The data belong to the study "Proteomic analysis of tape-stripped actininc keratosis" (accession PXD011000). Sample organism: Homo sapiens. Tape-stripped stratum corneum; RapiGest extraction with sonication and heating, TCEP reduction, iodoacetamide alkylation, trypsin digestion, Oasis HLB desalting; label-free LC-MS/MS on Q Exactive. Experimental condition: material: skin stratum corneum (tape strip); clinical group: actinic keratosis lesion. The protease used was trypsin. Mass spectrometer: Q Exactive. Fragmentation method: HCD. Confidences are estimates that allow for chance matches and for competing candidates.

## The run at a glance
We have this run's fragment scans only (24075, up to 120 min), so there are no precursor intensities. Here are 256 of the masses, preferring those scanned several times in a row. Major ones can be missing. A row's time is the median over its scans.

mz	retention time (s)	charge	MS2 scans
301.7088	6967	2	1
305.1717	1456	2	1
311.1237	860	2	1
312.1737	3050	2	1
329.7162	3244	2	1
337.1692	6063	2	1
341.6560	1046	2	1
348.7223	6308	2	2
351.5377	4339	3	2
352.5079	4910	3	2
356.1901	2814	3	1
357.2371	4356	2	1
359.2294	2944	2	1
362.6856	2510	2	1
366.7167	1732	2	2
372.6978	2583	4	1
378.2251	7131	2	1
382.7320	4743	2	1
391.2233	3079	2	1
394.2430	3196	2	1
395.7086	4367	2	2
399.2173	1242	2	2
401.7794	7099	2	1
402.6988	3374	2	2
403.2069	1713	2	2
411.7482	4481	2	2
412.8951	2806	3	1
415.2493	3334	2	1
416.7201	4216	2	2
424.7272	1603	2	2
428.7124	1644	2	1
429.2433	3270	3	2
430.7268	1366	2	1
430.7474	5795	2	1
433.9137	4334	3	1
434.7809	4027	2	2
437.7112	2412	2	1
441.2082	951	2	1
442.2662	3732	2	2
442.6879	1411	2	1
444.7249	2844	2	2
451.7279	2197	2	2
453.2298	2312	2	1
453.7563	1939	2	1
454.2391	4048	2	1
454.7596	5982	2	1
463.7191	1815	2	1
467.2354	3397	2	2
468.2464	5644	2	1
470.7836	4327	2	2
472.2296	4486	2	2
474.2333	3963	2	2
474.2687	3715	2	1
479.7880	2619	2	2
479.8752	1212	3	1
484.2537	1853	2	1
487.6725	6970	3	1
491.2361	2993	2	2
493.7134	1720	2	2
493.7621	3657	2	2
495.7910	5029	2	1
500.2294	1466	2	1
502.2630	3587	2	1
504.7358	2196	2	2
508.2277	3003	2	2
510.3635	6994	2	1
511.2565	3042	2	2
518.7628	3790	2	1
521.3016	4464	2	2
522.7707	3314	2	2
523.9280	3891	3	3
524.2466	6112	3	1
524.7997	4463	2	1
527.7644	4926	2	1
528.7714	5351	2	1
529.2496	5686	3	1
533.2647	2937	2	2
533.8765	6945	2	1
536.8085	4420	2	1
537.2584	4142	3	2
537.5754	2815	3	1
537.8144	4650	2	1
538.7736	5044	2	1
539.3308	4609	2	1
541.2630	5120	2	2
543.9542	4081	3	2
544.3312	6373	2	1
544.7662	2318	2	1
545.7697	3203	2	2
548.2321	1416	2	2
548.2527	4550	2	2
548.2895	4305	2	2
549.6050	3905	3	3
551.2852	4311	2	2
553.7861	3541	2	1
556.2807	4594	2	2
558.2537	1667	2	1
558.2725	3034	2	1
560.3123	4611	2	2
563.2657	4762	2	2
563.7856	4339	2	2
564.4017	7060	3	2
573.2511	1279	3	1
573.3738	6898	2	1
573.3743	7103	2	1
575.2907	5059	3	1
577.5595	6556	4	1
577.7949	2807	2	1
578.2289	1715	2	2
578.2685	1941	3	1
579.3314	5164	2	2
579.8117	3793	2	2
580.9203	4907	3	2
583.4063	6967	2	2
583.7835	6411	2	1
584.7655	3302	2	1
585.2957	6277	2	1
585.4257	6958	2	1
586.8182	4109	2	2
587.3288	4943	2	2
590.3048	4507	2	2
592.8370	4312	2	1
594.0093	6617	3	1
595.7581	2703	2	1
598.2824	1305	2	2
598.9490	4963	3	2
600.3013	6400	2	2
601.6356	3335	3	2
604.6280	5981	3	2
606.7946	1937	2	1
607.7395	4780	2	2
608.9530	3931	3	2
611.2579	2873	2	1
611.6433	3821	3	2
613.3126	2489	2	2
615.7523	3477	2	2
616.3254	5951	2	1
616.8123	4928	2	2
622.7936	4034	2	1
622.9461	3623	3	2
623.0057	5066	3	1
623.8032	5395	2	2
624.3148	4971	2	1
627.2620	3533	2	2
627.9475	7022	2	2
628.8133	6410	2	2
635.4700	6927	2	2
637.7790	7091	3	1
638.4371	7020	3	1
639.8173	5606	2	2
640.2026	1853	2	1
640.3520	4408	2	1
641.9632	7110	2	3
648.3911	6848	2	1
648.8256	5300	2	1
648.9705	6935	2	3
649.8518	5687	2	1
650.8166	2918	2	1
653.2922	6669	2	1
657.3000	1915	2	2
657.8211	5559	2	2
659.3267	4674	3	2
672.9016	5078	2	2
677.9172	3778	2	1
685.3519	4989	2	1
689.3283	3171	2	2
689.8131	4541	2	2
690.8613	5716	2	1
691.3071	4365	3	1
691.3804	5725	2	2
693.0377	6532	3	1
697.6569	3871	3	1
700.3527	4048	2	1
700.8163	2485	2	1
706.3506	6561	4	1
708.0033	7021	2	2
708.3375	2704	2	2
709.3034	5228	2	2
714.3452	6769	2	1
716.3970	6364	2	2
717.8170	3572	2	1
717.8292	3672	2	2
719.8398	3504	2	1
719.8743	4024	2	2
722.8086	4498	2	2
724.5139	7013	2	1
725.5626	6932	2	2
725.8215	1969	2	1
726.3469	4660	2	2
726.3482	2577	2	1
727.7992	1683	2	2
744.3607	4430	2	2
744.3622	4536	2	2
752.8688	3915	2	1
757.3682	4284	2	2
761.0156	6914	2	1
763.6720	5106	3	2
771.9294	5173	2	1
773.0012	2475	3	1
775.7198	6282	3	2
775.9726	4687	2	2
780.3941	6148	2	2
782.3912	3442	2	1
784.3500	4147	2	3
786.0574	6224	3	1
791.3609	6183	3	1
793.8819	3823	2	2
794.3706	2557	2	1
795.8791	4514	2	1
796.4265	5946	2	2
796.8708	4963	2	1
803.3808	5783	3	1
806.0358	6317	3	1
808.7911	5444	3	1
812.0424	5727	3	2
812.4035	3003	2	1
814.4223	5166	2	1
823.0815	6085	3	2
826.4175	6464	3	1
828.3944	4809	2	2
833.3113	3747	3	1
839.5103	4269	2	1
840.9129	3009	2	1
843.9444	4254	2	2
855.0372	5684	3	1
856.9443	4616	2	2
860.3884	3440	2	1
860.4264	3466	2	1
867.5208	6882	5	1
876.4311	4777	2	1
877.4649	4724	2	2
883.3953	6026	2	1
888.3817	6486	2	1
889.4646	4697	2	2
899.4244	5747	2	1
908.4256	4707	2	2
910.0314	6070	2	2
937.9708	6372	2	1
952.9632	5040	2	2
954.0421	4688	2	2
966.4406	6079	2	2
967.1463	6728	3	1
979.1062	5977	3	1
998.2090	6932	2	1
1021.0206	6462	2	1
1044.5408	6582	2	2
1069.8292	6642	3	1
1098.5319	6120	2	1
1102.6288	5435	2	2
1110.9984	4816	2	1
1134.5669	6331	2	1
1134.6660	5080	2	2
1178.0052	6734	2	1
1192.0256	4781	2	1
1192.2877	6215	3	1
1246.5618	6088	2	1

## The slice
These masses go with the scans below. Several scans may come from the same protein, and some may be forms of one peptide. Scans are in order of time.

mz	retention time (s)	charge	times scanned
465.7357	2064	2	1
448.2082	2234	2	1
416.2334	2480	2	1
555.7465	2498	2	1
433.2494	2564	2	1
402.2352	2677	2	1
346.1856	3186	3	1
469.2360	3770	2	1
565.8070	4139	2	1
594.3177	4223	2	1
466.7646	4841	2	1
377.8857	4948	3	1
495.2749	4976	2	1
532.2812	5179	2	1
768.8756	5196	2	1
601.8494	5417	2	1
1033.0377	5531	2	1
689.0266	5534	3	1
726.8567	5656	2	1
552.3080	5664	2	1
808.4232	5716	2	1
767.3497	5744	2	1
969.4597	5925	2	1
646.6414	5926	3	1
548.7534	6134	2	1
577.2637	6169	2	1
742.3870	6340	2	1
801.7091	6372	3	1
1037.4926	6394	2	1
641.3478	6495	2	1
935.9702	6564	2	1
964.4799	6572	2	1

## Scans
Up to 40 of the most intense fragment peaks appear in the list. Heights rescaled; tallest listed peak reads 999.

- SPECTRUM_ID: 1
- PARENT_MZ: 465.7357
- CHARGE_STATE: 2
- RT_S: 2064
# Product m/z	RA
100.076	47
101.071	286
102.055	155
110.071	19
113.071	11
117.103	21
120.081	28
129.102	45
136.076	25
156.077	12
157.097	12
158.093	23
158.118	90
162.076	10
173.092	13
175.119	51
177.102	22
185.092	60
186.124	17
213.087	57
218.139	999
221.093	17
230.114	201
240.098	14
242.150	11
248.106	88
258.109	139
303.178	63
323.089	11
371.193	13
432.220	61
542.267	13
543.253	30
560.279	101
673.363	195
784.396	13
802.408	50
Leading candidate: [+57.0215]-AELQEGAR 85%
Protein: Apolipoprotein A-I (APOA1, P02647)
Ions assigned:
- 101.071: a1
- 102.055: imm E
- 158.093: y1-NH3
- 175.119: y1
- 230.114: a2
- 240.098: b2-H2O
- 242.150: internal LQ
- 258.109: b2
- 303.178: y3
- 371.193: b3
- 432.220: y4
- 542.267: y5-H2O
- 543.253: y5-NH3
- 560.279: y5
- 673.363: y6
- 784.396: y7-H2O
- 802.408: y7

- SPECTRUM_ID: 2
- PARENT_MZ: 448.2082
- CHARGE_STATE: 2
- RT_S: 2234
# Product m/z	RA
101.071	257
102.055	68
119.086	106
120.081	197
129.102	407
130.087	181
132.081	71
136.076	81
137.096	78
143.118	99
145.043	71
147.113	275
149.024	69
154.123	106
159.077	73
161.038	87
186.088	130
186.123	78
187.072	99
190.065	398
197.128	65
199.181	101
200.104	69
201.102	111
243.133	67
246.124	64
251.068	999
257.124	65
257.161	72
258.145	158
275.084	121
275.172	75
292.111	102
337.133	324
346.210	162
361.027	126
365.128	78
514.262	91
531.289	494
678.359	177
Leading candidate: [+57.0215]-C[+57.0215]FGQAQK 75%
Protein: Alpha-2-macroglobulin-like protein 1 (A2ML1, A8K2U0), if the peptide is right
Ions assigned:
- 101.071: imm Q
- 120.081: imm F
- 129.102: y1-H2O
- 130.087: y1-NH3
- 147.113: y1
- 186.088: internal GQ
- 190.065: a1
- 200.104: internal QA
- 257.124: internal GQA
- 257.161: y2-H2O
- 258.145: y2-NH3
- 275.172: y2
- 337.133: a2
- 346.210: y3
- 365.128: b2
- 514.262: y5-NH3
- 531.289: y5
- 678.359: y6

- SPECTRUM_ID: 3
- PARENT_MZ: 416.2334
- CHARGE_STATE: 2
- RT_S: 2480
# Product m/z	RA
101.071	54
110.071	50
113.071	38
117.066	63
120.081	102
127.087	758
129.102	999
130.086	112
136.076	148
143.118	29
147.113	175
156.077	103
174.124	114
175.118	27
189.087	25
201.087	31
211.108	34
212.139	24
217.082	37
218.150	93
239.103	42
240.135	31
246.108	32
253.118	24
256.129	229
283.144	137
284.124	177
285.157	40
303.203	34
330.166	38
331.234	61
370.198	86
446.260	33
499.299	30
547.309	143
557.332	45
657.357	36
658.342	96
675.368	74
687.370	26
Leading candidate: [+57.0215]-VQTDLAK 90%
Protein: Alpha-2-macroglobulin-like protein 1 (A2ML1, A8K2U0)
Ions assigned:
- 101.071: imm Q
- 129.102: a1
- 130.086: y1-NH3
- 147.113: y1
- 189.087: internal TD-CO
- 217.082: internal TD
- 218.150: y2
- 285.157: b2
- 330.166: internal TDL
- 331.234: y3
- 446.260: y4
- 547.309: y5
- 657.357: y6-H2O
- 658.342: y6-NH3
- 675.368: y6

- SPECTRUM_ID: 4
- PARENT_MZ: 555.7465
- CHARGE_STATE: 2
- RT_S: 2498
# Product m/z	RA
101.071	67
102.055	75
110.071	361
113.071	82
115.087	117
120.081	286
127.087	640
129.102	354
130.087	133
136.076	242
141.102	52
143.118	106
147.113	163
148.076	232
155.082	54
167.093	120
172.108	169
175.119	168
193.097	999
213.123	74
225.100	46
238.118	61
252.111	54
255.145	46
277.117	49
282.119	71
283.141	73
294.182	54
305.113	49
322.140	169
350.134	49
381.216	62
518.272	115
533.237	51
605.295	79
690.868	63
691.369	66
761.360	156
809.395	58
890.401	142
Leading candidate: [+57.0215]-YENEHSFK 85%
Protein: Keratin, type I cytoskeletal 23 (KRT23, Q9C075) (or a close relative)
Ions assigned:
- 102.055: imm E
- 110.071: imm H
- 120.081: imm F
- 129.102: y1-H2O
- 130.087: y1-NH3
- 136.076: imm Y
- 147.113: y1
- 193.097: a1
- 225.100: internal HS
- 294.182: y2
- 322.140: a2
- 350.134: b2
- 381.216: y3
- 518.272: y4
- 761.360: y6
- 890.401: y7

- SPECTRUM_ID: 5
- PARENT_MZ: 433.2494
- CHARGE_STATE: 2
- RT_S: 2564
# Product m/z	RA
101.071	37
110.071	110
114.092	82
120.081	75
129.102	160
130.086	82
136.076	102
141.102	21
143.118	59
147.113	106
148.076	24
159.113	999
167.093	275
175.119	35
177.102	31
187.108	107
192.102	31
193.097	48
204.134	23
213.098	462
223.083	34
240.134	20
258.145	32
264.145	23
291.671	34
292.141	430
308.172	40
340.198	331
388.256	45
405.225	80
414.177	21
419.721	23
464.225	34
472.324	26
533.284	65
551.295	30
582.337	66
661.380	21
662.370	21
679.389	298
Leading candidate: SVPH[+57.0215]LQK 70%
Protein: Annexin A2 (ANXA2, P07355) (or a close relative), if the peptide is right
Ions assigned:
- 101.071: imm Q
- 110.071: imm H
- 129.102: y1-H2O
- 130.086: y1-NH3
- 147.113: y1
- 159.113: a2
- 187.108: b2
- 258.145: y2-NH3
- 264.145: internal PH[+57.0215]-CO
- 291.671: y4²⁺
- 292.141: internal PH[+57.0215]
- 308.172: internal H[+57.0215]L
- 340.198: y5²⁺
- 388.256: y3
- 405.225: internal PH[+57.0215]L
- 533.284: internal PH[+57.0215]LQ
- 582.337: y4
- 679.389: y5

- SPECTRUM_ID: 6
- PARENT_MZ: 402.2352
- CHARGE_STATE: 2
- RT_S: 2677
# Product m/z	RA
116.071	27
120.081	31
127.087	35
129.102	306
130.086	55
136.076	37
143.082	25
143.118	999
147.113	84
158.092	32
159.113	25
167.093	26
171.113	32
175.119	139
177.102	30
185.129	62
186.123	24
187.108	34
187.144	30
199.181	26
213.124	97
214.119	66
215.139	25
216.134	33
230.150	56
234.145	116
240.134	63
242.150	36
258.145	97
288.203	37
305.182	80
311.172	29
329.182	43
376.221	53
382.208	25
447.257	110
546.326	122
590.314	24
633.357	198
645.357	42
Leading candidate: [+57.0215]-ISVAAASK 85%
Protein: Proteasome subunit beta type-5 (PSMB5, P28074)
Ions assigned:
- 129.102: y1-H2O
- 130.086: y1-NH3
- 143.082: internal AA
- 143.118: a1
- 147.113: y1
- 159.113: internal SV-CO
- 171.113: b1
- 187.108: internal SV
- 214.119: internal AAA
- 216.134: y2-H2O
- 230.150: a2
- 234.145: y2
- 240.134: b2-H2O
- 242.150: internal VAA
- 258.145: b2
- 305.182: y3
- 329.182: internal SVAA
- 376.221: y4
- 447.257: y5
- 546.326: y6
- 633.357: y7

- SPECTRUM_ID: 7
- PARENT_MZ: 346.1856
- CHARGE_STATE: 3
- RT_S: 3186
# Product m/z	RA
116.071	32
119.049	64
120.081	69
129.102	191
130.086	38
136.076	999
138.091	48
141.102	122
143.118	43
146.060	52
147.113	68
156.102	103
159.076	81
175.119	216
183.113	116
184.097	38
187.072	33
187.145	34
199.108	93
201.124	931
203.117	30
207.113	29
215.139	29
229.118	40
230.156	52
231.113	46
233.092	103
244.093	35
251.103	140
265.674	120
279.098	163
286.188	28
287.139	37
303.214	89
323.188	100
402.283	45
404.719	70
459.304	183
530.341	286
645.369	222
Leading candidate: DLYDAGVKR 99%
Protein: Annexin A2 (ANXA2, P07355) (or a close relative)
Ions assigned:
- 136.076: imm Y
- 159.076: internal DA-CO
- 175.119: y1
- 187.072: internal DA
- 201.124: a2
- 229.118: b2
- 230.156: y4²⁺
- 244.093: internal DAG
- 251.103: internal YD-CO
- 265.674: y5²⁺
- 279.098: internal YD
- 286.188: y2-NH3
- 303.214: y2
- 323.188: y6²⁺
- 402.283: y3
- 404.719: y7²⁺
- 459.304: y4
- 530.341: y5
- 645.369: y6

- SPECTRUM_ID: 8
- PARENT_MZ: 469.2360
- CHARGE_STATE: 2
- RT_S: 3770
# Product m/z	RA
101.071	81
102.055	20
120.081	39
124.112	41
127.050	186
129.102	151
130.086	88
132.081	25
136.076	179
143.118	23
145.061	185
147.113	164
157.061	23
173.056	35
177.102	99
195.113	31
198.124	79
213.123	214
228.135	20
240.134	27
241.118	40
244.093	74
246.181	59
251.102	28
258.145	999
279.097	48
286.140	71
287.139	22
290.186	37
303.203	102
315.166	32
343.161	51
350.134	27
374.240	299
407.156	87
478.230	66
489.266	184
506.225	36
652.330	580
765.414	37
Leading candidate: [+57.0215]-DLYDAGVK 85%
Protein: Annexin A2 (ANXA2, P07355) (or a close relative)
Ions assigned:
- 129.102: y1-H2O
- 130.086: y1-NH3
- 136.076: imm Y
- 145.061: a1
- 147.113: y1
- 173.056: b1
- 228.135: internal AGV
- 244.093: internal DAG
- 246.181: y2
- 251.102: internal YD-CO
- 258.145: a2
- 279.097: internal YD
- 286.140: b2
- 303.203: y3
- 343.161: internal DAGV
- 350.134: internal YDA
- 374.240: y4
- 407.156: internal YDAG
- 489.266: y5
- 652.330: y6
- 765.414: y7

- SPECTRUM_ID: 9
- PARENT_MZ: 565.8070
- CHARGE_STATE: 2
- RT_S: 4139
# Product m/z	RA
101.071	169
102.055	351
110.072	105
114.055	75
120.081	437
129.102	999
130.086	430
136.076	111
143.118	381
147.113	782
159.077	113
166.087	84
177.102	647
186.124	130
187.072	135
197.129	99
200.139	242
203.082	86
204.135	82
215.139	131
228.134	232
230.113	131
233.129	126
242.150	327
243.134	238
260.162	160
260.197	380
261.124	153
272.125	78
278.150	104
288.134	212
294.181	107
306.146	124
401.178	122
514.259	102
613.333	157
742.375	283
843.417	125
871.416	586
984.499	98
Leading candidate: REDLVEEIK 99%
Protein: Histidine--tRNA ligase, cytoplasmic (HARS1, P12081)
Ions assigned:
- 102.055: imm E
- 129.102: y1-H2O
- 130.086: y1-NH3
- 147.113: y1
- 260.197: y2
- 401.178: b3
- 514.259: b4
- 613.333: b5
- 742.375: b6
- 843.417: a7
- 871.416: b7
- 984.499: b8

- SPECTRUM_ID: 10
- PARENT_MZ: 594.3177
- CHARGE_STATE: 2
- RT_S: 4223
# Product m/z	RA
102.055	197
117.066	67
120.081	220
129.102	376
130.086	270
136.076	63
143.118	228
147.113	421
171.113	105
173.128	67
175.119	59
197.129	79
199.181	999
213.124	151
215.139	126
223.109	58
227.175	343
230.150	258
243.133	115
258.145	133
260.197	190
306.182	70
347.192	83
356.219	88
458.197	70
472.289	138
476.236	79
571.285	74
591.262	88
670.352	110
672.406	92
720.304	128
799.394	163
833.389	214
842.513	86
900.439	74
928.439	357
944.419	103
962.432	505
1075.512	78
Leading candidate: [+57.0215]-REDLVEEIK 45%; alternatively RE[+57.0215]DLVEEIK 15%; alternatively RED[+57.0215]LVEEIK 5%
Protein: Histidine--tRNA ligase, cytoplasmic (HARS1, P12081), if the peptide is right
Ions assigned for the first candidate:
- 102.055: imm E
- 129.102: y1-H2O
- 130.086: y1-NH3
- 147.113: y1
- 260.197: y2
- 458.197: b3
- 571.285: b4
- 670.352: b5
- 799.394: b6
- 900.439: a7
- 928.439: b7

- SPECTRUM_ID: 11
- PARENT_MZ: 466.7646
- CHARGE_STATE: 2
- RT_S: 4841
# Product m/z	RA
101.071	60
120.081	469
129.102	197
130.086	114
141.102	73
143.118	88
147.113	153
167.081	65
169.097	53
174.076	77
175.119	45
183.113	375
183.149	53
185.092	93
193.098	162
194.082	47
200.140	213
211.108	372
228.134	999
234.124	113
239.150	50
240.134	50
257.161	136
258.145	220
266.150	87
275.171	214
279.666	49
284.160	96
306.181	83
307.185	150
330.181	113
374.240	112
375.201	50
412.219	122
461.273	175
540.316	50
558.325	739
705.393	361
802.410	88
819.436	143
Leading candidate: LNFPSVQK 99%
Protein: Alpha-2-macroglobulin-like protein 1 (A2ML1, A8K2U0)
Ions assigned:
- 101.071: imm Q
- 120.081: imm F
- 129.102: y1-H2O
- 130.086: y1-NH3
- 147.113: y1
- 167.081: internal PS-H2O
- 185.092: internal PS
- 200.140: a2
- 211.108: b2-NH3
- 228.134: b2
- 257.161: y2-H2O
- 258.145: y2-NH3
- 266.150: internal PSV-H2O
- 275.171: y2
- 279.666: y5²⁺
- 284.160: internal PSV
- 374.240: y3
- 375.201: b3
- 412.219: internal PSVQ
- 461.273: y4
- 540.316: y5-H2O
- 558.325: y5
- 705.393: y6
- 802.410: y7-NH3
- 819.436: y7

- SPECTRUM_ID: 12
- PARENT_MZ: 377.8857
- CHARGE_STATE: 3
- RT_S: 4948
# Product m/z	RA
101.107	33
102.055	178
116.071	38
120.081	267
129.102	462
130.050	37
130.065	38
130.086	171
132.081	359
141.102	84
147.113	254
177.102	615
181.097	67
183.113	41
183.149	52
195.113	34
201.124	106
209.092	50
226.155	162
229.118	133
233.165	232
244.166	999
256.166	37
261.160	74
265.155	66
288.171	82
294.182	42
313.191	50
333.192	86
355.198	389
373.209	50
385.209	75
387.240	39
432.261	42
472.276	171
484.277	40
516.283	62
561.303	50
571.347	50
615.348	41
Leading candidate: [+57.0215]-FKVEVVEPK 70%
Protein: Alpha-2-macroglobulin-like protein 1 (A2ML1, A8K2U0), if the peptide is right
Ions assigned:
- 101.107: imm K
- 102.055: imm E
- 120.081: imm F
- 129.102: y1-H2O
- 130.086: y1-NH3
- 147.113: y1
- 177.102: a1
- 201.124: internal VE-CO
- 226.155: y2-H2O
- 229.118: internal VE
- 244.166: y2
- 333.192: b2
- 355.198: y3-H2O
- 373.209: y3
- 432.261: b3
- 472.276: y4
- 561.303: b4
- 571.347: y5

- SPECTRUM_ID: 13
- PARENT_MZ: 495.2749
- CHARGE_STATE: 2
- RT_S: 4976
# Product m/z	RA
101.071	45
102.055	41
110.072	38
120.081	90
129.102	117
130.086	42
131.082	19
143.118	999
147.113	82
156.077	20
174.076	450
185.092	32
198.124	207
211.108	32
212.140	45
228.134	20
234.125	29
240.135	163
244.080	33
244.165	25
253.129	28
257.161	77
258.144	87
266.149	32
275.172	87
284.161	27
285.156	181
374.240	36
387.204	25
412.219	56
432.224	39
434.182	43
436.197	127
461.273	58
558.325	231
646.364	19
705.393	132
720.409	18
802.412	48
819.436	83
Against scan 11, the neutral mass is about 57.02 Da heavier. Shared peaks include scan 11's y1, y2, y3, y4, y5, y6 and y7. Shifted by that mass: scan 11's b2 to 285.156, b3 to 432.224.
Leading candidate: [+57.0215]-LNFPSVQK 85%
Protein: Alpha-2-macroglobulin-like protein 1 (A2ML1, A8K2U0)
Ions assigned:
- 101.071: imm Q
- 120.081: imm F
- 129.102: y1-H2O
- 130.086: y1-NH3
- 143.118: a1
- 147.113: y1
- 185.092: internal PS
- 228.134: internal VQ
- 257.161: a2
- 258.144: y2-NH3
- 266.149: internal PSV-H2O
- 275.172: y2
- 284.161: internal PSV
- 285.156: b2
- 374.240: y3
- 412.219: internal PSVQ
- 432.224: b3
- 461.273: y4
- 558.325: y5
- 705.393: y6
- 802.412: y7-NH3
- 819.436: y7

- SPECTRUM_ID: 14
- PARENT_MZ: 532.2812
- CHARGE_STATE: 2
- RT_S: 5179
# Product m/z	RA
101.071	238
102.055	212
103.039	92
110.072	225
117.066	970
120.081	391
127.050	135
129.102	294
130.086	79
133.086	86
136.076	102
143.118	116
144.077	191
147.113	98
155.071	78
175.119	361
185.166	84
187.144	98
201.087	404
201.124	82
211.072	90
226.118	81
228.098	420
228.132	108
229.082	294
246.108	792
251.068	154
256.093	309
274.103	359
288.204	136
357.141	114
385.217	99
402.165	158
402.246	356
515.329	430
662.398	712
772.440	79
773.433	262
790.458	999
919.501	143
Leading candidate: [+57.0215]-SEQFINLR 85%
Protein: Calpain-1 catalytic subunit (CAPN1, P07384)
Ions assigned:
- 101.071: imm Q
- 102.055: imm E
- 117.066: a1
- 120.081: imm F
- 175.119: y1
- 228.132: internal IN
- 246.108: a2
- 256.093: b2-H2O
- 274.103: b2
- 288.204: y2
- 385.217: y3-NH3
- 402.165: b3
- 402.246: y3
- 515.329: y4
- 662.398: y5
- 773.433: y6-NH3
- 790.458: y6
- 919.501: y7

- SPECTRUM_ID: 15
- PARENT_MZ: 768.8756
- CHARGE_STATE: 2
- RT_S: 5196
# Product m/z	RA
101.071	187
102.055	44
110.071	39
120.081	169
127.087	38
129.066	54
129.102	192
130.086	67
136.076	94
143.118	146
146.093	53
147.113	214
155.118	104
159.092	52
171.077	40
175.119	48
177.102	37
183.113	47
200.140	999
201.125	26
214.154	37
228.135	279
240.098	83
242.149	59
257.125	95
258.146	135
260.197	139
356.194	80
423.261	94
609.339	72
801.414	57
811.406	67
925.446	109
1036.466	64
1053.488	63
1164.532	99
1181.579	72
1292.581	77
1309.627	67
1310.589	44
Leading candidate: [+57.0215]-GLQQQNSDWYLK 70%
Protein: Ras GTPase-activating-like protein IQGAP1 (IQGAP1, P46940), if the peptide is right
Ions assigned:
- 101.071: imm Q
- 129.102: y1-H2O
- 130.086: y1-NH3
- 136.076: imm Y
- 147.113: y1
- 159.092: imm W
- 200.140: a2
- 214.154: internal LQ-CO
- 228.135: b2
- 242.149: internal LQ
- 257.125: internal QQ
- 260.197: y2
- 356.194: b3
- 423.261: y3
- 609.339: y4
- 811.406: y6
- 925.446: y7
- 1036.466: y8-NH3
- 1053.488: y8
- 1164.532: y9-NH3
- 1292.581: y10-NH3
- 1309.627: y10

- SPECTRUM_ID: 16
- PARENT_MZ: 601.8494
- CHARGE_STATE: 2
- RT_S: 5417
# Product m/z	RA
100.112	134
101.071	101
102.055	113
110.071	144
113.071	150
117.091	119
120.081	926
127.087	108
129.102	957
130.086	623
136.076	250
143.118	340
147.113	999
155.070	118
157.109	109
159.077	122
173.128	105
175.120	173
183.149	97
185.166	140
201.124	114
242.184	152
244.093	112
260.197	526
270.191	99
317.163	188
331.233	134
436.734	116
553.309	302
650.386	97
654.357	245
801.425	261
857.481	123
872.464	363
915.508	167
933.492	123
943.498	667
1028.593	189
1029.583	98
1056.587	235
Leading candidate: RIPADTFAALK 99%
Protein: Ras GTPase-activating-like protein IQGAP1 (IQGAP1, P46940)
Ions assigned:
- 120.081: imm F
- 129.102: y1-H2O
- 130.086: y1-NH3
- 147.113: y1
- 242.184: y2-H2O
- 260.197: y2
- 270.191: b2
- 331.233: y3
- 436.734: b8²⁺
- 553.309: b5
- 650.386: y6
- 654.357: b6
- 801.425: b7
- 872.464: b8
- 915.508: a9
- 943.498: b9
- 1028.593: a10
- 1056.587: b10

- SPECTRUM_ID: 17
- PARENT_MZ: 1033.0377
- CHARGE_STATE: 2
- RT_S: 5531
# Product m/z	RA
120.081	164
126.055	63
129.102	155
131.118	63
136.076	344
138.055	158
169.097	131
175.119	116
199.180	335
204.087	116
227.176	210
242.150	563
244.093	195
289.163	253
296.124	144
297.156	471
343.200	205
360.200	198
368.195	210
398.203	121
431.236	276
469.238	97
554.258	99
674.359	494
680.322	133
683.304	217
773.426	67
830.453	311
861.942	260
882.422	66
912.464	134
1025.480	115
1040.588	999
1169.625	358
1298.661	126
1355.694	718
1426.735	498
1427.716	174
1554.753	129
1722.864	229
Leading candidate: LQTPAQAGEEPLGVGSVAAGGR 99%
Protein: Histidine--tRNA ligase, cytoplasmic (HARS1, P12081)
Ions assigned:
- 169.097: internal PA
- 175.119: y1
- 242.150: b2
- 289.163: y3
- 297.156: internal PAQ
- 343.200: b3
- 360.200: y4
- 368.195: internal PAQA
- 398.203: internal QTPA
- 431.236: y5
- 554.258: internal PAQAGE
- 674.359: y8
- 773.426: y9
- 830.453: y10
- 861.942: y19²⁺
- 912.464: y20²⁺
- 1025.480: b10
- 1040.588: y12
- 1169.625: y13
- 1298.661: y14
- 1355.694: y15
- 1426.735: y16
- 1722.864: y19

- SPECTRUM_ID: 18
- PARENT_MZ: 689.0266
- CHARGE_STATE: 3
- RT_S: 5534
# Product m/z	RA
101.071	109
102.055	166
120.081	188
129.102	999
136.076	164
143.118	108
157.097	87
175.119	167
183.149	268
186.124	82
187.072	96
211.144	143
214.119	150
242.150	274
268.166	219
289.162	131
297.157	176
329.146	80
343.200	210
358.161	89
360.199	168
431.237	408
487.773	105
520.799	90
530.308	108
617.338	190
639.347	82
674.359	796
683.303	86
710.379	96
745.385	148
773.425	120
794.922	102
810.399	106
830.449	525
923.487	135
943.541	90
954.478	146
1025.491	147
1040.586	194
Same neutral mass as scan 17, at another charge and at about the same time. Recurring here: that scan's y1, y3, y4, y5, y8, y9, y10 and y12.
Leading candidate: LQTPAQAGEEPLGVGSVAAGGR 99%
Protein: Histidine--tRNA ligase, cytoplasmic (HARS1, P12081)
Ions assigned:
- 101.071: imm Q
- 102.055: imm E
- 129.102: internal GV-CO
- 157.097: internal GV
- 175.119: y1
- 183.149: internal PL-CO
- 187.072: internal GE
- 211.144: internal PL
- 214.119: internal GVG
- 242.150: b2
- 268.166: internal PLG
- 289.162: y3
- 297.157: internal PAQ
- 343.200: b3
- 360.199: y4
- 431.237: y5
- 520.799: y12²⁺
- 530.308: y6
- 617.338: y7
- 639.347: b6
- 674.359: y8
- 710.379: b7
- 773.425: y9
- 830.449: y10
- 943.541: y11
- 1025.491: b10
- 1040.586: y12

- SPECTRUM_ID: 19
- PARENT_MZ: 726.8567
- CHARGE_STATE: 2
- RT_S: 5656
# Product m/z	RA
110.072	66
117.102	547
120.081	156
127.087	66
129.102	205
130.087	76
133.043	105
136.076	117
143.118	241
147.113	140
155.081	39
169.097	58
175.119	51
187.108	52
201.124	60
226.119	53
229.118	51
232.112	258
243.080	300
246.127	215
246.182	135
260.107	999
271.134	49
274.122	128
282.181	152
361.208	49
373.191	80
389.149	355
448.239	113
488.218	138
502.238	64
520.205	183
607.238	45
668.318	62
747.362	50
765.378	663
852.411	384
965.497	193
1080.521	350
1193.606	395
Leading candidate: VC[+57.0215]LDLSPGYSDVK 99%
Protein: Alpha-2-macroglobulin-like protein 1 (A2ML1, A8K2U0)
Ions assigned:
- 127.087: internal PG-CO
- 129.102: y1-H2O
- 130.087: y1-NH3
- 133.043: imm C(cam)
- 136.076: imm Y
- 147.113: y1
- 155.081: internal PG
- 201.124: internal LS
- 229.118: internal LD
- 232.112: a2
- 246.127: internal C[+57.0215]L-CO
- 246.182: y2
- 260.107: b2
- 274.122: internal C[+57.0215]L
- 361.208: y3
- 373.191: b3
- 389.149: internal C[+57.0215]LD
- 448.239: y4
- 488.218: b4
- 520.205: internal PGYSD
- 747.362: y7-H2O
- 765.378: y7
- 852.411: y8
- 965.497: y9
- 1080.521: y10
- 1193.606: y11

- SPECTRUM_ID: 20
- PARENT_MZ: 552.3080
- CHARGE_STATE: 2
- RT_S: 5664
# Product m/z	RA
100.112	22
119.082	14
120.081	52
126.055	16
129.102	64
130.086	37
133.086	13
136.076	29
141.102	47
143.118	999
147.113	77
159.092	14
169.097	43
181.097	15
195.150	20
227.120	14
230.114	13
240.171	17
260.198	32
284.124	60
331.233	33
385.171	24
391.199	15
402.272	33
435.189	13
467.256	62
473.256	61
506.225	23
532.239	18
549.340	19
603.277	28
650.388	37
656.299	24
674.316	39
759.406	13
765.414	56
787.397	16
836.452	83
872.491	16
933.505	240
Against scan 16, this peptide measures about 99.08 Da lighter. The peaks in common include that scan's y1, y2, y3 and y6.
Leading candidate: [+57.0215]-IPADTFAALK 90%
Protein: Ras GTPase-activating-like protein IQGAP1 (IQGAP1, P46940)
Ions assigned:
- 120.081: imm F
- 129.102: y1-H2O
- 130.086: y1-NH3
- 141.102: internal PA-CO
- 143.118: a1
- 147.113: y1
- 169.097: internal PA
- 240.171: a2
- 260.198: y2
- 284.124: internal PAD
- 331.233: y3
- 385.171: internal PADT
- 391.199: internal TFAA
- 402.272: y4
- 435.189: internal ADTF
- 467.256: y9²⁺
- 532.239: internal PADTF
- 549.340: y5
- 603.277: internal PADTFA
- 650.388: y6
- 765.414: y7
- 836.452: y8
- 933.505: y9

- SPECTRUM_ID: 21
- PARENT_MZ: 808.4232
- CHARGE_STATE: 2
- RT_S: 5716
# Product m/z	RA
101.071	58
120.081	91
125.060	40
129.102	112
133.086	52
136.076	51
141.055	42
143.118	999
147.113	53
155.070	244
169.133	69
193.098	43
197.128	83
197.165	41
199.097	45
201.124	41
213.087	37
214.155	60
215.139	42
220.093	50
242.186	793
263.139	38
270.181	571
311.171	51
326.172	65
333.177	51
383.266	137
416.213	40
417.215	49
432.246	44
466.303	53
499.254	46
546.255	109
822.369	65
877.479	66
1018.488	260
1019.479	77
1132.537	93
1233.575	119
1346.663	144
Leading candidate: [+57.0215]-IVLTNPVC[+57.0215]TEVGEK 70%
Protein: Eukaryotic translation initiation factor 2 subunit 3 (EIF2S3, P41091) (or a close relative), if the peptide is right
Ions assigned:
- 129.102: y1-H2O
- 143.118: a1
- 147.113: y1
- 169.133: internal PV-CO
- 197.128: internal PV
- 215.139: internal LT
- 242.186: a2
- 270.181: b2
- 311.171: internal NPV
- 333.177: y3
- 383.266: b3
- 432.246: y4
- 466.303: b4-H2O
- 822.369: y7
- 1018.488: y9
- 1132.537: y10
- 1233.575: y11
- 1346.663: y12

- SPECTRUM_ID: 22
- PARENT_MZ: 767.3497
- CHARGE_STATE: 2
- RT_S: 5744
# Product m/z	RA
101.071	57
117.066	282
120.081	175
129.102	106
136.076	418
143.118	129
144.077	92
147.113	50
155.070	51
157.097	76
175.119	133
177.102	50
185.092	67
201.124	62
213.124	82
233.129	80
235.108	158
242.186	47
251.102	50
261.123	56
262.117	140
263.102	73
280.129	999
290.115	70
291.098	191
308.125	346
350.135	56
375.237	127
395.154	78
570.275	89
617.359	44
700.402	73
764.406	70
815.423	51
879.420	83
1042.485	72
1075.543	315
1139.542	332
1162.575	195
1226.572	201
Leading candidate: [+57.0215]-SYSPYDM[+15.9949]LESIR 65%
Protein: Annexin A2 (ANXA2, P07355) (or a close relative), if the peptide is right
Ions assigned:
- 117.066: a1
- 136.076: imm Y
- 157.097: internal SP-CO
- 175.119: y1
- 185.092: internal SP
- 201.124: internal SI
- 233.129: internal PY-CO
- 251.102: internal YS
- 261.123: internal PY
- 280.129: a2
- 290.115: b2-H2O
- 308.125: b2
- 375.237: y3
- 395.154: b3
- 570.275: y9²⁺
- 617.359: y5
- 700.402: y6-CH4SO
- 764.406: y6
- 815.423: y7-CH4SO
- 879.420: y7
- 1042.485: y8
- 1075.543: y9-CH4SO
- 1139.542: y9
- 1162.575: y10-CH4SO
- 1226.572: y10

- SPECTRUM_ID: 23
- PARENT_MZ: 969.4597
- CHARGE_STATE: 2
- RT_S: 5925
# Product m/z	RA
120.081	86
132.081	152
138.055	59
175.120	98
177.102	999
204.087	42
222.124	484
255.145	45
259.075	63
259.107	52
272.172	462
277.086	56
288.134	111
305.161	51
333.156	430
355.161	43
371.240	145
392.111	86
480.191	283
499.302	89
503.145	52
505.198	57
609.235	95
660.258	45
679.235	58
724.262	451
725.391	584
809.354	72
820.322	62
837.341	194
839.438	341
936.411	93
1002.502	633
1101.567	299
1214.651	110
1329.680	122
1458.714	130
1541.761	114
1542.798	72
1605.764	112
Leading candidate: [+57.0215]-FQM[+15.9949]EDLVYNPEQVPR 75%
Protein: Alpha-2-macroglobulin-like protein 1 (A2ML1, A8K2U0), if the peptide is right
Ions assigned:
- 120.081: imm F
- 175.120: y1
- 177.102: a1
- 255.145: y2-NH3
- 259.075: internal M[+15.9949]E-H2O
- 272.172: y2
- 277.086: internal M[+15.9949]E
- 305.161: a2
- 333.156: b2
- 355.161: internal PEQ
- 371.240: y3
- 392.111: internal M[+15.9949]ED
- 480.191: b3
- 499.302: y4
- 505.198: internal M[+15.9949]EDL
- 609.235: b4
- 660.258: b5-CH4SO
- 724.262: b5
- 725.391: y6
- 809.354: a6
- 820.322: b6-NH3
- 837.341: b6
- 839.438: y7
- 936.411: b7
- 1002.502: y8
- 1101.567: y9
- 1214.651: y10
- 1329.680: y11
- 1458.714: y12
- 1541.761: y13-CH4SO
- 1605.764: y13

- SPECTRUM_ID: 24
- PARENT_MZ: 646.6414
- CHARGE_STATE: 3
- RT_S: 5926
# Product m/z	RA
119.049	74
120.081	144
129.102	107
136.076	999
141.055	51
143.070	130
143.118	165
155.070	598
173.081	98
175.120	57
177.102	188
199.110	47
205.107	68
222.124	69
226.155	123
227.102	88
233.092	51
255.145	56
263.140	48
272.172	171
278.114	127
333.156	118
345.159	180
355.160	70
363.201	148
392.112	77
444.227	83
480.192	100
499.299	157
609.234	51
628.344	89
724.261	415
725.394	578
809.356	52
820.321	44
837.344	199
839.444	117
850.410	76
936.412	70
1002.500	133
Leading candidate: [+57.0215]-FQM[+15.9949]EDLVYNPEQVPR 75%
Protein: Alpha-2-macroglobulin-like protein 1 (A2ML1, A8K2U0), if the peptide is right
Ions assigned:
- 120.081: imm F
- 136.076: imm Y
- 175.120: y1
- 177.102: a1
- 199.110: internal PE-CO
- 227.102: internal PE
- 255.145: y2-NH3
- 263.140: internal VY
- 272.172: y2
- 278.114: internal YN
- 333.156: b2
- 355.160: internal PEQ
- 363.201: y6²⁺
- 392.112: internal M[+15.9949]ED
- 480.192: b3
- 499.299: y4
- 609.234: b4
- 628.344: y5
- 724.261: b5
- 725.394: y6
- 820.321: b6-NH3
- 837.344: b6
- 839.444: y7
- 936.412: b7
- 1002.500: y8

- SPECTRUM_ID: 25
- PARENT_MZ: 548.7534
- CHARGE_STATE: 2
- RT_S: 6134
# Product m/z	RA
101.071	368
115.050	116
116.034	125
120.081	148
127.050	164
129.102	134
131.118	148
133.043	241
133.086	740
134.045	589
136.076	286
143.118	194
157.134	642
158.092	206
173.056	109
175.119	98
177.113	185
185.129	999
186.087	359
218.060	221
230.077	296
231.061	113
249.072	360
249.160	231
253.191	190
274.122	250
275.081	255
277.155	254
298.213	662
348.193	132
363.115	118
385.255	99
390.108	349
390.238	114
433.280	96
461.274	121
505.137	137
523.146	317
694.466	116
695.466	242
Leading candidate: ALLYLC[+57.0215]GGDD 99%
Protein: Annexin A2 (ANXA2, P07355) (or a close relative)
Ions assigned:
- 115.050: internal GG
- 116.034: y1-H2O
- 133.043: imm C(cam)
- 134.045: y1
- 136.076: imm Y
- 157.134: a2
- 173.056: internal GD
- 185.129: b2
- 218.060: internal C[+57.0215]G
- 230.077: internal GGD
- 231.061: y2-H2O
- 249.072: y2
- 249.160: internal LY-CO
- 274.122: internal LC[+57.0215]
- 275.081: internal C[+57.0215]GG
- 277.155: internal LY
- 298.213: b3
- 363.115: y4
- 390.108: internal C[+57.0215]GGD
- 390.238: internal LLY
- 433.280: a4
- 461.274: b4
- 505.137: y5-H2O
- 523.146: y5

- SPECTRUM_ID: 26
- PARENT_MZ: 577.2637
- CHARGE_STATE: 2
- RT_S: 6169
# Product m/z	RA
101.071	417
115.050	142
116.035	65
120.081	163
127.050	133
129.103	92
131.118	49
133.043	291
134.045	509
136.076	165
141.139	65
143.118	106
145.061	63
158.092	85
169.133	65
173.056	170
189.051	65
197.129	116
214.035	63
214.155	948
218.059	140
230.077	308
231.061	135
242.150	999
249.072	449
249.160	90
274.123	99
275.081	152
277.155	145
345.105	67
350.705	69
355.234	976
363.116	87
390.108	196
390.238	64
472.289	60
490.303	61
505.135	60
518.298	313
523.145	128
Against scan 25, the neutral mass is about 57.02 Da heavier. Recurring here: scan 25's y1, y2, y4 and y5. Moved by the same mass: scan 25's b2 to 242.150, b3 to 355.234, b4 to 518.298.
Leading candidate: [+57.0215]-ALLYLC[+57.0215]GGDD 70%
Protein: Annexin A2 (ANXA2, P07355) (or a close relative), if the peptide is right
Ions assigned:
- 101.071: a1
- 115.050: internal GG
- 116.035: y1-H2O
- 133.043: imm C(cam)
- 134.045: y1
- 136.076: imm Y
- 145.061: internal GD-CO
- 173.056: internal GD
- 214.155: a2
- 218.059: internal C[+57.0215]G
- 230.077: internal GGD
- 231.061: y2-H2O
- 242.150: b2
- 249.072: y2
- 249.160: internal LY-CO
- 274.123: internal LC[+57.0215]
- 275.081: internal C[+57.0215]GG
- 277.155: internal LY
- 345.105: y4-H2O
- 355.234: b3
- 363.116: y4
- 390.108: internal C[+57.0215]GGD
- 390.238: internal LLY
- 490.303: a4
- 505.135: y5-H2O
- 518.298: b4
- 523.145: y5

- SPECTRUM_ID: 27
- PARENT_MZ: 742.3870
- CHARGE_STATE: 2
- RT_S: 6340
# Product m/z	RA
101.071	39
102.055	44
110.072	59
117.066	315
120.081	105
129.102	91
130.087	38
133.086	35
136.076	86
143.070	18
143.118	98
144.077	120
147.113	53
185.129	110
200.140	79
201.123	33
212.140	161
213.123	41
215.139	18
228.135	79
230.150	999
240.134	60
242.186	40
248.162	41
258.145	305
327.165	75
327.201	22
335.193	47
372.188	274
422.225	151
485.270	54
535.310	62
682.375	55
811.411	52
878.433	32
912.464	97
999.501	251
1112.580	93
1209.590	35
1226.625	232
Leading candidate: [+57.0215]-SLNLSTEFISSTK 65%
Protein: Serpin B5 (SERPINB5, P36952), if the peptide is right
Ions assigned:
- 102.055: imm E
- 117.066: a1
- 120.081: imm F
- 129.102: y1-H2O
- 130.087: y1-NH3
- 147.113: y1
- 200.140: internal LN-CO
- 201.123: internal LS
- 228.135: internal LN
- 230.150: a2
- 240.134: b2-H2O
- 248.162: y2
- 258.145: b2
- 335.193: y3
- 372.188: b3
- 422.225: y4
- 485.270: b4
- 535.310: y5
- 682.375: y6
- 811.411: y7
- 912.464: y8
- 999.501: y9
- 1112.580: y10
- 1209.590: y11-NH3
- 1226.625: y11

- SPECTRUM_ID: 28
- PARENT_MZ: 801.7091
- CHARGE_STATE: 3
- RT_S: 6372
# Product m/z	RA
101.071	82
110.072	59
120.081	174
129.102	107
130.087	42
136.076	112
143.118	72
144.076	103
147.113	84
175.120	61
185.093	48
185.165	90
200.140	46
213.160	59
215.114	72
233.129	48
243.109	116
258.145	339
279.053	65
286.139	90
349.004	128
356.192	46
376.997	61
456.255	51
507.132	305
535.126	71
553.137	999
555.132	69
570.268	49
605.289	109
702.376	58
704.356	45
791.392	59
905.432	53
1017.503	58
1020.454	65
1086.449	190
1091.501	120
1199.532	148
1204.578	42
Leading candidate: [+57.0215]-DLTDGHFENILADNSVNDQTK 70%
Protein: Serpin B5 (SERPINB5, P36952), if the peptide is right
Ions assigned:
- 101.071: imm Q
- 110.072: imm H
- 120.081: imm F
- 129.102: y1-H2O
- 130.087: y1-NH3
- 147.113: y1
- 258.145: a2
- 286.139: b2
- 605.289: y5
- 704.356: y6
- 791.392: y7
- 905.432: y8
- 1020.454: y9
- 1086.449: b9
- 1091.501: y10
- 1199.532: b10
- 1204.578: y11

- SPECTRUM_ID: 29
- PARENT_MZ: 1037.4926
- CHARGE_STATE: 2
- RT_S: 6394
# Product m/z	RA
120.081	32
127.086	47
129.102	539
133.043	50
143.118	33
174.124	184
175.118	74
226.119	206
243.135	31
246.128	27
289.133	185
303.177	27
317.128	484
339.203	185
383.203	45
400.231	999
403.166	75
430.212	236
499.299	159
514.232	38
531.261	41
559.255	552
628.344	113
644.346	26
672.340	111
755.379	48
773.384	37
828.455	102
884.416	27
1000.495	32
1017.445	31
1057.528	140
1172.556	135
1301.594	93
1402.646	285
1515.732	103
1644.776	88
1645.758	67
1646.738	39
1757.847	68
Leading candidate: [+57.0215]-VC[+57.0215]LEITEDGGDSIEVPGAR 90%
Protein: Serpin B5 (SERPINB5, P36952)
Ions assigned:
- 129.102: a1
- 133.043: imm C(cam)
- 175.118: y1
- 226.119: internal PGA
- 243.135: internal LE
- 289.133: a2
- 303.177: y3
- 317.128: b2
- 383.203: y4-NH3
- 400.231: y4
- 403.166: internal C[+57.0215]LE
- 430.212: b3
- 499.299: y5
- 531.261: a4
- 559.255: b4
- 628.344: y6
- 644.346: a5
- 672.340: b5
- 755.379: b6-H2O
- 773.384: b6
- 828.455: y8
- 884.416: b7-H2O
- 1000.495: y10
- 1017.445: b8
- 1057.528: y11
- 1172.556: y12
- 1301.594: y13
- 1402.646: y14
- 1515.732: y15
- 1644.776: y16
- 1757.847: y17

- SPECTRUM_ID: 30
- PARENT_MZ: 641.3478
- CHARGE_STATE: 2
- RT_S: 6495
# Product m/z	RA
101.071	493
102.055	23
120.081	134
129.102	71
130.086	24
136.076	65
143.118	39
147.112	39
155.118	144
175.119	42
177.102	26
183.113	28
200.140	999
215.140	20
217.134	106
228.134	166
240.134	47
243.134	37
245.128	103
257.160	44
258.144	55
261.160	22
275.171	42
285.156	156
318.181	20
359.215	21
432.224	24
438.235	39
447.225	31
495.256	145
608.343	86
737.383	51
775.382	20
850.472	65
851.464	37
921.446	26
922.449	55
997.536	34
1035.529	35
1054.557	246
Leading candidate: [+57.0215]-AVGFLEIGYQK 70%
Protein: Alpha-2-macroglobulin-like protein 1 (A2ML1, A8K2U0), if the peptide is right
Ions assigned:
- 101.071: a1
- 102.055: imm E
- 120.081: imm F
- 129.102: y1-H2O
- 130.086: y1-NH3
- 136.076: imm Y
- 147.112: y1
- 200.140: a2
- 215.140: internal LE-CO
- 228.134: b2
- 243.134: internal LE
- 257.160: a3
- 258.144: y2-NH3
- 261.160: internal FL
- 275.171: y2
- 285.156: b3
- 318.181: internal GFL
- 432.224: b4
- 438.235: y3
- 447.225: internal GFLE
- 495.256: y4
- 608.343: y5
- 737.383: y6
- 850.472: y7
- 997.536: y8
- 1054.557: y9

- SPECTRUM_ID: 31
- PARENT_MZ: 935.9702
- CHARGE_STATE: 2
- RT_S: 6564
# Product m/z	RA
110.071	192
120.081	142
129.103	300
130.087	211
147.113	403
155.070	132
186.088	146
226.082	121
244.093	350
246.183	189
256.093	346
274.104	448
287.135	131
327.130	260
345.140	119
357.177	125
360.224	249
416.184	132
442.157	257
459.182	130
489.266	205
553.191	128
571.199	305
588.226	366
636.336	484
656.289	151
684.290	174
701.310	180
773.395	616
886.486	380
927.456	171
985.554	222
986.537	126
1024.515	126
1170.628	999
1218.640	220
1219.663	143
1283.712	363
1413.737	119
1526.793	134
Leading candidate: GDTANEIGQVLHFENVK 99%
Protein: Serpin B5 (SERPINB5, P36952)
Ions assigned:
- 110.071: imm H
- 120.081: imm F
- 129.103: y1-H2O
- 130.087: y1-NH3
- 147.113: y1
- 186.088: internal AN
- 226.082: internal NE-H2O
- 244.093: internal NE
- 246.183: y2
- 256.093: b3-H2O
- 274.104: b3
- 287.135: internal TAN
- 327.130: b4-H2O
- 345.140: b4
- 357.177: internal NEI
- 360.224: y3
- 442.157: b5-NH3
- 459.182: b5
- 489.266: y4
- 571.199: b6-NH3
- 588.226: b6
- 636.336: y5
- 684.290: b7-NH3
- 701.310: b7
- 773.395: y6
- 886.486: y7
- 927.456: precursor-NH3²⁺
- 985.554: y8
- 1170.628: y10
- 1283.712: y11
- 1526.793: y13

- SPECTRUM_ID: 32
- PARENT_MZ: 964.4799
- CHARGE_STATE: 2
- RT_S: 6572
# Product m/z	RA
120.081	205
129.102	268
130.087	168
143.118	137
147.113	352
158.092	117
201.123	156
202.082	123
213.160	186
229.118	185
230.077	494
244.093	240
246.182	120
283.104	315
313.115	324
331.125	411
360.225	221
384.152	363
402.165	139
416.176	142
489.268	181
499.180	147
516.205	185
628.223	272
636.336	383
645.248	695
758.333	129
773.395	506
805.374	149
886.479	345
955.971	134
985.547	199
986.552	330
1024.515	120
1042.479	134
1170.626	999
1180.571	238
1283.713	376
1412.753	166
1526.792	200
Relative to scan 31, the neutral mass is about 57.02 Da heavier. Shared peaks include scan 31's y4, y5, y6, y7, y8, y10, y11 and y13. Moved by the same mass: that scan's b3 to 331.125, b4 to 402.165, b5 to 516.205, b6 to 645.248, b7 to 758.333.
Leading candidate: [+57.0215]-GDTANEIGQVLHFENVK 70%
Protein: Serpin B5 (SERPINB5, P36952), if the peptide is right
Ions assigned:
- 120.081: imm F
- 129.102: y1-H2O
- 130.087: y1-NH3
- 147.113: y1
- 202.082: a2
- 213.160: internal VL
- 230.077: b2
- 244.093: internal NE
- 246.182: y2
- 313.115: b3-H2O
- 331.125: b3
- 360.225: y3
- 384.152: b4-H2O
- 402.165: b4
- 416.176: internal TANE
- 489.268: y4
- 499.180: b5-NH3
- 516.205: b5
- 628.223: b6-NH3
- 636.336: y5
- 645.248: b6
- 758.333: b7
- 773.395: y6
- 886.479: y7
- 955.971: precursor-NH3²⁺
- 985.547: y8
- 1042.479: b10
- 1170.626: y10
- 1283.713: y11
- 1412.753: y12
- 1526.792: y13

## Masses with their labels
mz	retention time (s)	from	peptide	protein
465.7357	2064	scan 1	[+57.0215]-AELQEGAR	APOA1
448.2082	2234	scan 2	[+57.0215]-C[+57.0215]FGQAQK (uncertain)	A2ML1, if the peptide is right
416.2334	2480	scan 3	[+57.0215]-VQTDLAK	A2ML1
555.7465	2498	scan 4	[+57.0215]-YENEHSFK	KRT23 (or a close relative)
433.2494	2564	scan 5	SVPH[+57.0215]LQK (uncertain)	ANXA2 (or a close relative), if the peptide is right
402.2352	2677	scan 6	[+57.0215]-ISVAAASK	PSMB5
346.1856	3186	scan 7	DLYDAGVKR	ANXA2 (or a close relative)
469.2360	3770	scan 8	[+57.0215]-DLYDAGVK	ANXA2 (or a close relative)
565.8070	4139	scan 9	REDLVEEIK	HARS1
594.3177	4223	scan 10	[+57.0215]-REDLVEEIK (only a guess)	HARS1, if the peptide is right
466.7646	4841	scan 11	LNFPSVQK	A2ML1
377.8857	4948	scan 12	[+57.0215]-FKVEVVEPK (uncertain)	A2ML1, if the peptide is right
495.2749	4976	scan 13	[+57.0215]-LNFPSVQK	A2ML1
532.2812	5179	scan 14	[+57.0215]-SEQFINLR	CAPN1
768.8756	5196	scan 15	[+57.0215]-GLQQQNSDWYLK (uncertain)	IQGAP1, if the peptide is right
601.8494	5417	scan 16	RIPADTFAALK	IQGAP1
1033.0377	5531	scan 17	LQTPAQAGEEPLGVGSVAAGGR	HARS1
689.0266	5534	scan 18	LQTPAQAGEEPLGVGSVAAGGR	HARS1
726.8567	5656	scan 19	VC[+57.0215]LDLSPGYSDVK	A2ML1
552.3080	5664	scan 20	[+57.0215]-IPADTFAALK	IQGAP1
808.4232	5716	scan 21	[+57.0215]-IVLTNPVC[+57.0215]TEVGEK (uncertain)	EIF2S3 (or a close relative), if the peptide is right
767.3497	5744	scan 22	[+57.0215]-SYSPYDM[+15.9949]LESIR (uncertain)	ANXA2 (or a close relative), if the peptide is right
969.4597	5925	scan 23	[+57.0215]-FQM[+15.9949]EDLVYNPEQVPR (uncertain)	A2ML1, if the peptide is right
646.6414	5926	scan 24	[+57.0215]-FQM[+15.9949]EDLVYNPEQVPR (uncertain)	A2ML1, if the peptide is right
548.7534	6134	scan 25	ALLYLC[+57.0215]GGDD	ANXA2 (or a close relative)
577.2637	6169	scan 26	[+57.0215]-ALLYLC[+57.0215]GGDD (uncertain)	ANXA2 (or a close relative), if the peptide is right
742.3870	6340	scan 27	[+57.0215]-SLNLSTEFISSTK (uncertain)	SERPINB5, if the peptide is right
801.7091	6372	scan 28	[+57.0215]-DLTDGHFENILADNSVNDQTK (uncertain)	SERPINB5, if the peptide is right
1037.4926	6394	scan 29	[+57.0215]-VC[+57.0215]LEITEDGGDSIEVPGAR	SERPINB5
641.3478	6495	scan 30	[+57.0215]-AVGFLEIGYQK (uncertain)	A2ML1, if the peptide is right
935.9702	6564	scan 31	GDTANEIGQVLHFENVK	SERPINB5
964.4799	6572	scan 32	[+57.0215]-GDTANEIGQVLHFENVK (uncertain)	SERPINB5, if the peptide is right

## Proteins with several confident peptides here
- Scans 3, 11, 13 and 19: 3 peptides of Alpha-2-macroglobulin-like protein 1 (A2ML1, A8K2U0). These scans cover residues 31-51 and 822-828 of its 1454 residues. Scans 2, 12, 23, 24 and 30 may belong here too.
- Scans 7, 8 and 25: 3 peptides of Annexin A2 (ANXA2, P07355). These scans cover residues 197-205 and 330-339 of its 339 residues. Each could also come from a close relative. Scans 5, 22 and 26 may belong here too.
- Scans 9, 17 and 18: 2 peptides of Histidine--tRNA ligase, cytoplasmic (HARS1, P12081). These scans cover residues 341-362 and 491-499 of its 509 residues. Scan 10 may belong here too.
- Scans 16 and 20: 2 peptides of Ras GTPase-activating-like protein IQGAP1 (IQGAP1, P46940). These scans cover residues 231-241 of its 1657 residues. Scan 15 may belong here too.
- Scans 29 and 31: 2 peptides of Serpin B5 (SERPINB5, P36952). These scans cover residues 48-64 and 322-340 of its 375 residues. Scans 27, 28 and 32 may belong here too.